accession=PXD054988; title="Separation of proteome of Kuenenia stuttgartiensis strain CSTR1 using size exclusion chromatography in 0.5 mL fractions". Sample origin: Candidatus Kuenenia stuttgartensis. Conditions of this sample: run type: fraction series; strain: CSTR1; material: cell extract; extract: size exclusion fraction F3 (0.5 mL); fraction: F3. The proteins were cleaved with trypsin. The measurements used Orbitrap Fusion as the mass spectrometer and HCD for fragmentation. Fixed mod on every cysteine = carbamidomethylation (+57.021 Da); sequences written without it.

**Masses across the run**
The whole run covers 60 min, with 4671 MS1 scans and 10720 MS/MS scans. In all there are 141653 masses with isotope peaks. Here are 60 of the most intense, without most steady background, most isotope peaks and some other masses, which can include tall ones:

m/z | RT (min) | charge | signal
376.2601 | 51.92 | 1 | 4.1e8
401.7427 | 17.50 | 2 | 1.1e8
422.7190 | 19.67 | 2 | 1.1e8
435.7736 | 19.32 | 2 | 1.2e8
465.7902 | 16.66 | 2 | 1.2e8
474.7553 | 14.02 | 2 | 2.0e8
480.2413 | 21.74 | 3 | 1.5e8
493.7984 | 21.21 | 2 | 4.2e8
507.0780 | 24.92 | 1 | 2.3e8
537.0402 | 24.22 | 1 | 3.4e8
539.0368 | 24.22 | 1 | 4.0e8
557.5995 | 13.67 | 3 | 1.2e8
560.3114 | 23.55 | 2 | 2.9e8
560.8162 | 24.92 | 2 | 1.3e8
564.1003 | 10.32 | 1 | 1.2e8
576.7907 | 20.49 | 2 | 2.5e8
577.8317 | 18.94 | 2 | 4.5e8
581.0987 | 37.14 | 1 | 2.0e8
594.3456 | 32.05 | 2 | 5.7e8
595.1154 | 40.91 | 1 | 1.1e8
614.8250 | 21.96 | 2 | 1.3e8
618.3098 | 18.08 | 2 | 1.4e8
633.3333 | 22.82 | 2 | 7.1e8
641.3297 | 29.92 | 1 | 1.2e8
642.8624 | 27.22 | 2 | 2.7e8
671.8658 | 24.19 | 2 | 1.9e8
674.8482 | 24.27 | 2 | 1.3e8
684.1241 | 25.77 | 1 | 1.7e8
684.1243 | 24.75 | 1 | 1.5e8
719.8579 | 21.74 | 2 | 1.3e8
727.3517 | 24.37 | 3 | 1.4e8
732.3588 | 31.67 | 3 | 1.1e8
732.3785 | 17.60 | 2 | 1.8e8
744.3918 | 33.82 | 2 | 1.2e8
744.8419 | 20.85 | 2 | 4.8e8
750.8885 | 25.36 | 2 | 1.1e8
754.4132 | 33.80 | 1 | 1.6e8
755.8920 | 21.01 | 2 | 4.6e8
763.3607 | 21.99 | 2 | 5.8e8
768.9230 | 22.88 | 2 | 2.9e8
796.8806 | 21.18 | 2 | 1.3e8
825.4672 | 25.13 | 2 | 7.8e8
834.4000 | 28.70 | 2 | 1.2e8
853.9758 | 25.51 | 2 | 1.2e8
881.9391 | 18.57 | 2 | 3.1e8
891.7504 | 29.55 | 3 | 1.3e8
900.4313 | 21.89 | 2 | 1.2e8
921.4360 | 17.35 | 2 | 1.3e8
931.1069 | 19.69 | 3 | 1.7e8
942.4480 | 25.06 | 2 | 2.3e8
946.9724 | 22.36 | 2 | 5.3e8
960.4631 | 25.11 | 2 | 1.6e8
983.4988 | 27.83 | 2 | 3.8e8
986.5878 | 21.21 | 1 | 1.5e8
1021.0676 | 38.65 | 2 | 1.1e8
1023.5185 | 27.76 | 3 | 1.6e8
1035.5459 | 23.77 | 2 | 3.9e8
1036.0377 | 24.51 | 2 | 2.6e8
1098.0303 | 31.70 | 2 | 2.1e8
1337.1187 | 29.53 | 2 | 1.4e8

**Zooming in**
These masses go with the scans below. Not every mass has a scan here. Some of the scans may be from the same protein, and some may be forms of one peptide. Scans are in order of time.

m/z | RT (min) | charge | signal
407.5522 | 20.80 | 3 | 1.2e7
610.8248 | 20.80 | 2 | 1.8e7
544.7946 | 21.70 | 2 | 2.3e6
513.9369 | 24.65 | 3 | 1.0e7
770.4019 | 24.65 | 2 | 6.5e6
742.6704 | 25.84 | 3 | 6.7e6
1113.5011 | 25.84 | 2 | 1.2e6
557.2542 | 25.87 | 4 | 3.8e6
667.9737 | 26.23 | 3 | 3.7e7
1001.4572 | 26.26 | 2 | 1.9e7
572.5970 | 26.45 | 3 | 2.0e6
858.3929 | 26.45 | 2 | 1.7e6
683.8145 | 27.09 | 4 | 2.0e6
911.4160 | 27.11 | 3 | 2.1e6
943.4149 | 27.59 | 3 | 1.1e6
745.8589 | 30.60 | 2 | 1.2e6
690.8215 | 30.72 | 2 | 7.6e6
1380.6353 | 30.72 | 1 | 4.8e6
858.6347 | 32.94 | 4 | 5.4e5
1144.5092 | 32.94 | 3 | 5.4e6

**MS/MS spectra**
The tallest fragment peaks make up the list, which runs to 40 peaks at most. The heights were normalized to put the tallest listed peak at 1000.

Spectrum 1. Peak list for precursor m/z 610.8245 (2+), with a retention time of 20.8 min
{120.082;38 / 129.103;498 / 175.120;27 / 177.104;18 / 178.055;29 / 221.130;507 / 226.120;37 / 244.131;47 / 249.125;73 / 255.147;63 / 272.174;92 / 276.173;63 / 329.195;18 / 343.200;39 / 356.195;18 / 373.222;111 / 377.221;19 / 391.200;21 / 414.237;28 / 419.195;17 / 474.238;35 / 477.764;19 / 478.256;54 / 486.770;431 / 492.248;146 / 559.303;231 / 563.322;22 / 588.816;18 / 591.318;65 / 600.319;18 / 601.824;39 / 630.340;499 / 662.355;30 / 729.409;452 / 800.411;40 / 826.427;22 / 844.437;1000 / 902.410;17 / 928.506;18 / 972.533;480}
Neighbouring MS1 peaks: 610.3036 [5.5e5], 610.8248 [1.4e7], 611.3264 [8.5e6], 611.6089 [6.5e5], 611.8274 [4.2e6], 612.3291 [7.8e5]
Potential peptides:
1. TFKDVAWTPR: confident
Ion assignments:
844.437  y7
221.130  a2
630.340  y5
972.533  y8
729.409  y6
486.770  y8(2+)
559.303  y4
492.248  b4
373.222  y3
272.174  y2
249.125  b2
591.318  b5
255.147  y2-NH3
276.173  FK internal
478.256  y8-NH3(2+)
244.131  KD internal
601.824  precursor-H2O(2+)
343.200  KDV internal
120.082  immonium F
474.238  b4-H2O
662.355  b6
414.237  KDVA internal
175.120  y1
563.322  a5
826.427  y7-H2O
391.200  FKD internal
477.764  y8-H2O(2+)
377.221  b3
356.195  y3-NH3

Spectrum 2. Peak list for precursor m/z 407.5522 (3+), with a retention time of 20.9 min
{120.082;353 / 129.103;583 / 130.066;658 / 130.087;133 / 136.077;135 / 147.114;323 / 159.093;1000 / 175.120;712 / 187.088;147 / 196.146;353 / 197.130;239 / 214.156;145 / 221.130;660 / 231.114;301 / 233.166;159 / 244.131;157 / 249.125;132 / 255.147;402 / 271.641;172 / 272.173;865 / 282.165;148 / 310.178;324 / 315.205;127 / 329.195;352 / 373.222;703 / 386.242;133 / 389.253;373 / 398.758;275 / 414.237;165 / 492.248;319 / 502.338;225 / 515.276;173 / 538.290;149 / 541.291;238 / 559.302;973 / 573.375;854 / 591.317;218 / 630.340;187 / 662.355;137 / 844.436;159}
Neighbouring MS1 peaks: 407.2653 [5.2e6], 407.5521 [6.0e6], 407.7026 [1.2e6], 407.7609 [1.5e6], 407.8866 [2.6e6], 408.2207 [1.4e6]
The same neutral mass as scan 1, at another charge and at about the same time. Shared peaks include scan 1's b5, b6, y1, y2, y3, y4, y5 and y7.
Potential peptides:
1. TFKDVAWTPR: confident
Ion assignments:
159.093  immonium W
559.302  y4
272.173  y2
175.120  y1
373.222  y3
221.130  a2
255.147  y2-NH3
120.082  immonium F
492.248  b4
231.114  b2-H2O
541.291  y4-H2O
591.317  b5
630.340  y5
271.641  y4-NH3(2+)
414.237  KDVA internal
844.436  y7
244.131  KD internal
662.355  b6
249.125  b2

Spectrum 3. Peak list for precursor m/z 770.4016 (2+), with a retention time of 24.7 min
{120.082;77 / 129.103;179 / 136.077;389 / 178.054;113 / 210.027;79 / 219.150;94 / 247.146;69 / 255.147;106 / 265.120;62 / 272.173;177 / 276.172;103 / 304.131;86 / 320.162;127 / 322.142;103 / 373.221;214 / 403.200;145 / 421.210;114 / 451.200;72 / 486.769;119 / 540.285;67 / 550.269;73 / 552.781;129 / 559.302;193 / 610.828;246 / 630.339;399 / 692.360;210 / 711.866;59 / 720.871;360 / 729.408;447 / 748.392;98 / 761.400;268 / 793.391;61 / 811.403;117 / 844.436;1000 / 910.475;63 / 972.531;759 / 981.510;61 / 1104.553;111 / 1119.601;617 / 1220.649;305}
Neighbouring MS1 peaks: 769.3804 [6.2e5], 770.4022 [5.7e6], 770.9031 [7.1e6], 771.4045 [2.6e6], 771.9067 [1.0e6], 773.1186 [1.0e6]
Compared with scan 2, the neutral mass is about 319.15 Da heavier. Shared peaks include scan 2's y2, y3, y4, y5 and y7. Moved by the same mass: that scan's b4 to 811.403 (b7 here), b5 to 910.475 (b8 here), b6 to 981.510 (b9 here).
Potential peptides:
1. VGYTFKDVAWTPR: confident
Ion assignments:
844.436  y7
972.531  y8
1119.601  y9
729.408  y6
630.339  y5
136.077  immonium Y
720.871  y12(2+)
1220.649  y10
761.400  precursor-H2O(2+)
610.828  y10(2+)
373.221  y3
692.360  y11(2+)
559.302  y4
129.103  a2
272.173  y2
403.200  b4-H2O
320.162  b3
486.769  y8(2+)
811.403  b7
421.210  b4
255.147  y2-NH3
276.172  FK internal
322.142  GYT internal
304.131  GYT-H2O internal
120.082  immonium F
550.269  b5-H2O
540.285  YTFK internal
910.475  b8
265.120  YT internal
981.510  b9
793.391  b7-H2O
711.866  y12-H2O(2+)

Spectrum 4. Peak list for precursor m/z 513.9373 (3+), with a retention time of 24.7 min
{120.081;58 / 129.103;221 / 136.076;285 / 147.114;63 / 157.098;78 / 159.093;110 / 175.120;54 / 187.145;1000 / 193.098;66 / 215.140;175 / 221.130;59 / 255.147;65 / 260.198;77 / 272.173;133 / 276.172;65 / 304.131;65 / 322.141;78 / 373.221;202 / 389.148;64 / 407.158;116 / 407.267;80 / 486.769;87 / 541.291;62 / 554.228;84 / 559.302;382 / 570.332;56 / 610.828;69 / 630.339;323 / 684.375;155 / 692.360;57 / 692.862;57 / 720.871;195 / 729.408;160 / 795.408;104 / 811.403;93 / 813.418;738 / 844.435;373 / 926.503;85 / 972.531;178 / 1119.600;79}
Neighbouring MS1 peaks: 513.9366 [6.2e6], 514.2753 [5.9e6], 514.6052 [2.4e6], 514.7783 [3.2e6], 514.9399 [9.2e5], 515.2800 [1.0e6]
The same neutral mass as scan 3, at another charge and at about the same time. The peaks in common include scan 3's y6, y7, y8, y8(2+), y9, y10(2+), y11(2+) and y12(2+).
Potential peptides:
1. VGYTFKDVAWTPR: confident
Ion assignments:
559.302  y4
844.435  y7
630.339  y5
136.076  immonium Y
129.103  a2
373.221  y3
720.871  y12(2+)
972.531  y8
729.408  y6
272.173  y2
159.093  immonium W
811.403  b7
486.769  y8(2+)
1119.600  y9
157.098  b2
322.141  GYT internal
610.828  y10(2+)
276.172  FK internal
304.131  GYT-H2O internal
255.147  y2-NH3
541.291  y4-H2O
120.081  immonium F
692.862  y11(2+) 13C
692.360  y11(2+)
175.120  y1
Probable co-eluting peptide: TLENYFIK [z=2] - y1 147.114, b2 215.140, y2 260.198, y3 407.267, y4 570.332, y5 684.375, y6 813.418, y7 926.503

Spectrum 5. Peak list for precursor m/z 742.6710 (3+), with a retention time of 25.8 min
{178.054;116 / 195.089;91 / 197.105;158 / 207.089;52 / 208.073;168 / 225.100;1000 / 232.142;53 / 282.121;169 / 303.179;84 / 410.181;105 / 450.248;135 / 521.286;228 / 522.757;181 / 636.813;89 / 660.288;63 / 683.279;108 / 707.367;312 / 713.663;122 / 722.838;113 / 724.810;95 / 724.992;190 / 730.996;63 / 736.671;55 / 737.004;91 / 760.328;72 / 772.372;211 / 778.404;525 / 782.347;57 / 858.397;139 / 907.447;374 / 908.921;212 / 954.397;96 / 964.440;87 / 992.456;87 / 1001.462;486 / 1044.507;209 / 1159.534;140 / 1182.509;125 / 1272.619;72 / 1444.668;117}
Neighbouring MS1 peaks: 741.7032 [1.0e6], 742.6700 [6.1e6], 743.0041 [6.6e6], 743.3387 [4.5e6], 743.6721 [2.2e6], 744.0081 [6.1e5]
Potential peptides:
1. SHGQTGDVGDLDHEAWAFAGR: confident
Ion assignments:
225.100  b2
778.404  y7
1001.462  y19(2+)
907.447  y8
707.367  y6
521.286  y5
908.921  y17(2+)
772.372  y14(2+)
1044.507  y9
522.757  y9(2+)
282.121  b3
197.105  a2
1159.534  y10
858.397  y16(2+)
450.248  y4
1182.509  b12
713.663  y20(3+)
1444.668  y13
722.838  y13(2+)
683.279  b7
410.181  b4
954.397  b10
724.810  b14(2+)
195.089  HG internal
737.004  precursor-NH3(3+)
636.813  y11(2+)
964.440  y18-NH3(2+)
992.456  y19-H2O(2+)
303.179  y3
1272.619  y11
760.328  b15(2+)
660.288  b13(2+)
782.347  b8
736.671  precursor-H2O(3+)
232.142  y2
207.089  b2-H2O

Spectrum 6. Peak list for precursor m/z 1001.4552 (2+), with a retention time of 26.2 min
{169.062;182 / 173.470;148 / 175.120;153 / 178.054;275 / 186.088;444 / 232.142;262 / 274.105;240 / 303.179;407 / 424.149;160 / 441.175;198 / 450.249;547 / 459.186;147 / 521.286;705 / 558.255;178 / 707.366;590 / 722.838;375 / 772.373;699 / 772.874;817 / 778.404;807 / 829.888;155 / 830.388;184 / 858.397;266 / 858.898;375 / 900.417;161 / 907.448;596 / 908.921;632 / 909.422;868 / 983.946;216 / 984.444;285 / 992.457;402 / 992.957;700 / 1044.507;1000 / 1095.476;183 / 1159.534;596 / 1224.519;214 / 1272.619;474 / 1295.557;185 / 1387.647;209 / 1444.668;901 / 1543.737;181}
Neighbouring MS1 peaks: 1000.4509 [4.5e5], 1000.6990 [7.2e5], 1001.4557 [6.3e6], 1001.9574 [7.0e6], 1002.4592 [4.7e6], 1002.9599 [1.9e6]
Against scan 5, the neutral mass is about 224.10 Da lighter. Shared peaks include scan 5's y9, y10, y11, y13, y13(2+), y14(2+), y16(2+) and y17(2+). Moved by the same mass: scan 5's b4 to 186.088 (b2 here), b7 to 459.186 (b5 here), b8 to 558.255 (b6 here).
Potential peptides:
1. GQTGDVGDLDHEAWAFAGR: confident
Ion assignments:
1044.507  y9
1444.668  y13
909.422  y17(2+) 13C
772.874  y14(2+) 13C
778.404  y7
521.286  y5
992.957  precursor-NH3(2+)
772.373  y14(2+)
908.921  y17(2+)
1159.534  y10
907.448  y8
707.366  y6
450.249  y4
1272.619  y11
186.088  b2
303.179  y3
992.457  precursor-H2O(2+)
858.898  y16(2+) 13C
722.838  y13(2+)
858.397  y16(2+)
232.142  y2
274.105  TGD internal
1224.519  b12
1387.647  y12
441.175  b5-H2O
1295.557  b13
830.388  y15(2+) 13C
1095.476  b11
169.062  b2-NH3
1543.737  y14
558.255  b6
829.888  y15(2+)
175.120  y1
459.186  b5

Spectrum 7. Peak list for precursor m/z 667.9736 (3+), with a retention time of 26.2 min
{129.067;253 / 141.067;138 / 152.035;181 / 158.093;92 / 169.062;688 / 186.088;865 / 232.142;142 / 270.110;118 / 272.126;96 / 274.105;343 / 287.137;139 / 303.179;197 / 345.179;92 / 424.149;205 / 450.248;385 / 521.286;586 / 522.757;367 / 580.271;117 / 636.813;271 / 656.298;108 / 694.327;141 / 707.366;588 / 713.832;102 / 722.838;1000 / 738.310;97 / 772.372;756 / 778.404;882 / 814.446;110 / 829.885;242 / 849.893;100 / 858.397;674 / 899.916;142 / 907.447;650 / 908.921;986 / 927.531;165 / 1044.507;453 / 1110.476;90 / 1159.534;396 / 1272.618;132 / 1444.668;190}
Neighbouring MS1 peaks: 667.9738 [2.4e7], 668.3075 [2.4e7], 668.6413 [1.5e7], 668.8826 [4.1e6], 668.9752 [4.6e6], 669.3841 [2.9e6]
The same neutral mass as scan 6, in a different charge state and at about the same time. Recurring here: that scan's y10, y11, y13, y13(2+), y14(2+), y15(2+), y16(2+) and y17(2+).
Potential peptides:
1. GQTGDVGDLDHEAWAFAGR: confident
Ion assignments:
722.838  y13(2+)
908.921  y17(2+)
778.404  y7
186.088  b2
772.372  y14(2+)
169.062  b2-NH3
858.397  y16(2+)
907.447  y8
707.366  y6
521.286  y5
1044.507  y9
1159.534  y10
450.248  y4
522.757  y9(2+)
274.105  TGD internal
636.813  y11(2+)
129.067  AG internal
829.885  y15(2+)
303.179  y3
1444.668  y13
232.142  y2
899.916  y17-H2O(2+)
694.327  y12(2+)
287.137  b3
1272.618  y11
270.110  b3-NH3
580.271  y10(2+)
713.832  y13-H2O(2+)
272.126  GDV internal
158.093  a2

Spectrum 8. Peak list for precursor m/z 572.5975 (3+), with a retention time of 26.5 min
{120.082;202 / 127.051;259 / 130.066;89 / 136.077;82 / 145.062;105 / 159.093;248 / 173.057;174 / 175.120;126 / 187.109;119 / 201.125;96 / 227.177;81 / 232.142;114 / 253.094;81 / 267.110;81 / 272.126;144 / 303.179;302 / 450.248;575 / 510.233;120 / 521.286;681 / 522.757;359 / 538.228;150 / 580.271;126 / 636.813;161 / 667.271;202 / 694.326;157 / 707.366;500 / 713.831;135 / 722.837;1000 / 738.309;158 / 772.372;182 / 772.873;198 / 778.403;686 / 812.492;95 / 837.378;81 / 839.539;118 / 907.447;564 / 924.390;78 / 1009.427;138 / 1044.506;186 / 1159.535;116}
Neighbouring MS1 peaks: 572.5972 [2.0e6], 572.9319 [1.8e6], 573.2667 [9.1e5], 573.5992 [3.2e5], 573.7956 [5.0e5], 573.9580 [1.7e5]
Against scan 6, this peptide measures about 286.13 Da lighter. Recurring here: scan 6's y5, y6, y7, y8, y9, y10, y13(2+) and y14(2+). Shifted by that mass: scan 6's b5 to 173.057 (b2 here), b6 to 272.126 (b3 here), b13 to 1009.427 (b10 here).
Potential peptides:
1. GDVGDLDHEAWAFAGR: confident
Ion assignments:
722.837  y13(2+)
778.403  y7
521.286  y5
450.248  y4
907.447  y8
707.366  y6
522.757  y9(2+)
303.179  y3
159.093  immonium W
120.082  immonium F
772.873  y14(2+) 13C
1044.506  y9
772.372  y14(2+)
173.057  b2
636.813  y11(2+)
694.326  y12(2+)
272.126  b3
1009.427  b10
713.831  y13-H2O(2+)
175.120  y1
580.271  y10(2+)
1159.535  y10
232.142  y2
145.062  a2
253.094  DH internal
267.110  HE internal

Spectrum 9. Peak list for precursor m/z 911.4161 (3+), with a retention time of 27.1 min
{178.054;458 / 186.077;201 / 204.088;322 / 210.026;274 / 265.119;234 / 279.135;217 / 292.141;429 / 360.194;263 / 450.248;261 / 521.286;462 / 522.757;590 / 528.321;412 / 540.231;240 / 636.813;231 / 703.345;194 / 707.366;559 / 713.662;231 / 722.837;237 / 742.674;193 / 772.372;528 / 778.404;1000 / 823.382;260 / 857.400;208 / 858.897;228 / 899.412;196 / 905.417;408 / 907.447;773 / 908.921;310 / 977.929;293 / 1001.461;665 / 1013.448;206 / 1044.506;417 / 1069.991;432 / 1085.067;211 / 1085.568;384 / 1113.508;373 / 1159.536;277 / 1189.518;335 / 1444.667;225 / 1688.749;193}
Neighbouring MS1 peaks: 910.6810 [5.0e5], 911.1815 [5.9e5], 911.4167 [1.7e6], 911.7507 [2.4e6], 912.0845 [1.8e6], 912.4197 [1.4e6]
Against scan 5, this peptide measures about 506.24 Da heavier. Shared peaks include that scan's y9(2+), y10, y11(2+), y13, y13(2+), y14(2+), y17(2+) and y19(2+). Shifted by that mass, divided by the ion's charge: scan 5's b7 to 1189.518 (b11 here), b12 to 1688.749 (b16 here), b14(2+) to 977.929 (b18(2+) here), b15(2+) to 1013.448 (b19(2+) here).
Potential peptides:
1. YTLESHGQTGDVGDLDHEAWAFAGR: confident
Ion assignments:
778.404  y7
907.447  y8
1001.461  y19(2+)
522.757  y9(2+)
707.366  y6
772.372  y14(2+)
521.286  y5
1069.991  y20(2+)
1044.506  y9
905.417  precursor-H2O(3+)
1113.508  y21(2+)
1189.518  b11
908.921  y17(2+)
977.929  b18(2+)
1159.536  y10
360.194  b3-H2O
450.248  y4
823.382  y23(3+)
722.837  y13(2+)
265.119  b2
636.813  y11(2+)
1444.667  y13
1013.448  b19(2+)
1688.749  b16

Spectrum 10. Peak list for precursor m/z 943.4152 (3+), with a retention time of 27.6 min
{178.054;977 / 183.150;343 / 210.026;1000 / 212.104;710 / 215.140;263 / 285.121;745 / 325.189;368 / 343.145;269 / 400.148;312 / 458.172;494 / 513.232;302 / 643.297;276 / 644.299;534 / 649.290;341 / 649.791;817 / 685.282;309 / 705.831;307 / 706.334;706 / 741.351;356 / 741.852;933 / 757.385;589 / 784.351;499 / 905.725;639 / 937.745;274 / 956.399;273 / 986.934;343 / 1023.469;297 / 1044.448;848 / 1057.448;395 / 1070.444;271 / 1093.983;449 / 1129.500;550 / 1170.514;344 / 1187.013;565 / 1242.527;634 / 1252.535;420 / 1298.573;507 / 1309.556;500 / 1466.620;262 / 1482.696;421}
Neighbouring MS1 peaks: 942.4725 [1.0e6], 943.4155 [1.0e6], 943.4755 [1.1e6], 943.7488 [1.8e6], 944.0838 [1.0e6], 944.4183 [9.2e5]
Potential peptides:
1. LPNMDAVDYTLESHGQTGDVGDLDHE: confident
Ion assignments:
1044.448  y19(2+)
285.121  y2
212.104  PN internal
905.725  y25(3+)
1242.527  y12
1187.013  y22(2+)
1129.500  y21(2+)
1309.556  y24(2+)
784.351  y7
458.172  PNMD internal
1093.983  y20(2+)
1252.535  y23(2+)
1057.448  y10
325.189  b3
183.150  a2
986.934  y18(2+)
400.148  y3
685.282  y6
513.232  y4
937.745  precursor-NH3(3+)
956.399  y9
343.145  y6(2+)
215.140  TL internal
1466.620  y14

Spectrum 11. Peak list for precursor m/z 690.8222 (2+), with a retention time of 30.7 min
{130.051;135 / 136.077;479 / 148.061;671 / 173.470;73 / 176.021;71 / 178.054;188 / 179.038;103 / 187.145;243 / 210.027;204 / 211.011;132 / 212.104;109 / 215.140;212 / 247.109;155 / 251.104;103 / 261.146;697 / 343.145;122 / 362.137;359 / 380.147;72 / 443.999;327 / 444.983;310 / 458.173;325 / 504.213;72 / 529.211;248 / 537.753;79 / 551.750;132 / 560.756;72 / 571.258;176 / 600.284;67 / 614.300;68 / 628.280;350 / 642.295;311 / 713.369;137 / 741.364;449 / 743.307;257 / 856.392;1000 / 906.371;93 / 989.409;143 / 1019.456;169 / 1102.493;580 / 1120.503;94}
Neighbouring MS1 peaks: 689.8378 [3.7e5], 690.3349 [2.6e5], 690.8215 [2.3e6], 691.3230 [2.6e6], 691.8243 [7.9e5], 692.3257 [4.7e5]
Potential peptides:
1. LPNMDAVDYTLE: confident
Ion assignments:
856.392  b8
261.146  y2
148.061  y1
1102.493  b10-H2O
136.077  immonium Y
741.364  b7
362.137  DYT-H2O internal
628.280  PNMDAV internal
458.173  PNMD internal
642.295  b6
529.211  PNMDA internal
187.145  TL-CO internal
215.140  TL internal
571.258  b5
1019.456  b9
713.369  a7
130.051  y1-H2O
343.145  PNM internal
212.104  PN internal
1120.503  b10
380.147  DYT internal
614.300  a6

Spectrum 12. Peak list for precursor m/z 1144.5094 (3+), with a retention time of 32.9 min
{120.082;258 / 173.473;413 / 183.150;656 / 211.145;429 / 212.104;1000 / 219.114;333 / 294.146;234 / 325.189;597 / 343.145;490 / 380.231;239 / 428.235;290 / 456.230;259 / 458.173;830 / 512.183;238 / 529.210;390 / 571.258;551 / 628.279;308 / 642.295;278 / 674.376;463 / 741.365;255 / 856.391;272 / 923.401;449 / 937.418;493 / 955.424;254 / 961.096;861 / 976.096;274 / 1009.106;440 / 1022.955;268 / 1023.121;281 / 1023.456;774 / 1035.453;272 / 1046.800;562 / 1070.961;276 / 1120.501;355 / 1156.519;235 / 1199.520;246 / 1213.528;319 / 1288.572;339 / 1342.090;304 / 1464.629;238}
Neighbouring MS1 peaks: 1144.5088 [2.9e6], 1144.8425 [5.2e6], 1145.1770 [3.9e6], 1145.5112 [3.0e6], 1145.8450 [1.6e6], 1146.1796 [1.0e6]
Relative to scan 11, this peptide measures about 2050.88 Da heavier. Shared peaks include scan 11's b5, b6, b7, b8 and b10.
Potential peptides:
1. LPNMDAVDYTLESHGQTGDVGDLDHEAWAFAG: fairly confident
Ion assignments:
458.173  PNMD internal
183.150  a2
325.189  b3
571.258  b5
343.145  PNM internal
211.145  b2
529.210  PNMDA internal
1120.501  b10
1288.572  y12
1213.528  y11-H2O
628.279  PNMDAV internal
428.235  a4
642.295  b6
1035.453  y20(2+)
856.391  b8
1022.955  b19(2+)
456.230  b4
120.082  immonium F
741.365  b7
1156.519  y22(2+)
294.146  y3

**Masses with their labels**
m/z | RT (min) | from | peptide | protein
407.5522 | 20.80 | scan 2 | TFKDVAWTPR | Cation-specific pore-forming outer membrane protein (OMP) (A0A6G7GL03)
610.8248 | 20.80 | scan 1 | TFKDVAWTPR | Cation-specific pore-forming outer membrane protein (OMP) (A0A6G7GL03)
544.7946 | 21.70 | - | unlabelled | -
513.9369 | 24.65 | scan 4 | VGYTFKDVAWTPR | Cation-specific pore-forming outer membrane protein (OMP) (A0A6G7GL03)
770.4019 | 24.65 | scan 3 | VGYTFKDVAWTPR | Cation-specific pore-forming outer membrane protein (OMP) (A0A6G7GL03)
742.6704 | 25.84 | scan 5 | SHGQTGDVGDLDHEAWAFAGR | Cation-specific pore-forming outer membrane protein (OMP) (A0A6G7GL03)
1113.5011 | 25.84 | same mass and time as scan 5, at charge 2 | SHGQTGDVGDLDHEAWAFAGR | Cation-specific pore-forming outer membrane protein (OMP) (A0A6G7GL03)
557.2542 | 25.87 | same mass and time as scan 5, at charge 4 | SHGQTGDVGDLDHEAWAFAGR | Cation-specific pore-forming outer membrane protein (OMP) (A0A6G7GL03)
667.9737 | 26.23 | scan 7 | GQTGDVGDLDHEAWAFAGR | Cation-specific pore-forming outer membrane protein (OMP) (A0A6G7GL03)
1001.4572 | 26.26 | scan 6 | GQTGDVGDLDHEAWAFAGR | Cation-specific pore-forming outer membrane protein (OMP) (A0A6G7GL03)
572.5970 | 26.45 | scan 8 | GDVGDLDHEAWAFAGR | Cation-specific pore-forming outer membrane protein (OMP) (A0A6G7GL03)
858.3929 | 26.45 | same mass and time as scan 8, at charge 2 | GDVGDLDHEAWAFAGR | Cation-specific pore-forming outer membrane protein (OMP) (A0A6G7GL03)
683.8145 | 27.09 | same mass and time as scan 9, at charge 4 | YTLESHGQTGDVGDLDHEAWAFAGR | Cation-specific pore-forming outer membrane protein (OMP) (A0A6G7GL03)
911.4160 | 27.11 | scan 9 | YTLESHGQTGDVGDLDHEAWAFAGR | Cation-specific pore-forming outer membrane protein (OMP) (A0A6G7GL03)
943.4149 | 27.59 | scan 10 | LPNMDAVDYTLESHGQTGDVGDLDHE | Cation-specific pore-forming outer membrane protein (OMP) (A0A6G7GL03)
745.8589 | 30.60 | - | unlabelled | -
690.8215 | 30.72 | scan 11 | LPNMDAVDYTLE | Cation-specific pore-forming outer membrane protein (OMP) (A0A6G7GL03)
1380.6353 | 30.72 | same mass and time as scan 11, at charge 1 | LPNMDAVDYTLE | Cation-specific pore-forming outer membrane protein (OMP) (A0A6G7GL03)
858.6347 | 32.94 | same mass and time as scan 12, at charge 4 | LPNMDAVDYTLESHGQTGDVGDLDHEAWAFAG | Cation-specific pore-forming outer membrane protein (OMP) (A0A6G7GL03)
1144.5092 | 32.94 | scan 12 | LPNMDAVDYTLESHGQTGDVGDLDHEAWAFAG | Cation-specific pore-forming outer membrane protein (OMP) (A0A6G7GL03)

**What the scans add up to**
- Scans 1, 2, 3, 4, 5, 6, 7, 8, 9, 10, 11 and 12: 9 peptides of Cation-specific pore-forming outer membrane protein (OMP) (KsCSTR_06200, A0A6G7GL03, Kuenenia stuttgartiensis). These scans cover residues 359-404 of its 556 residues.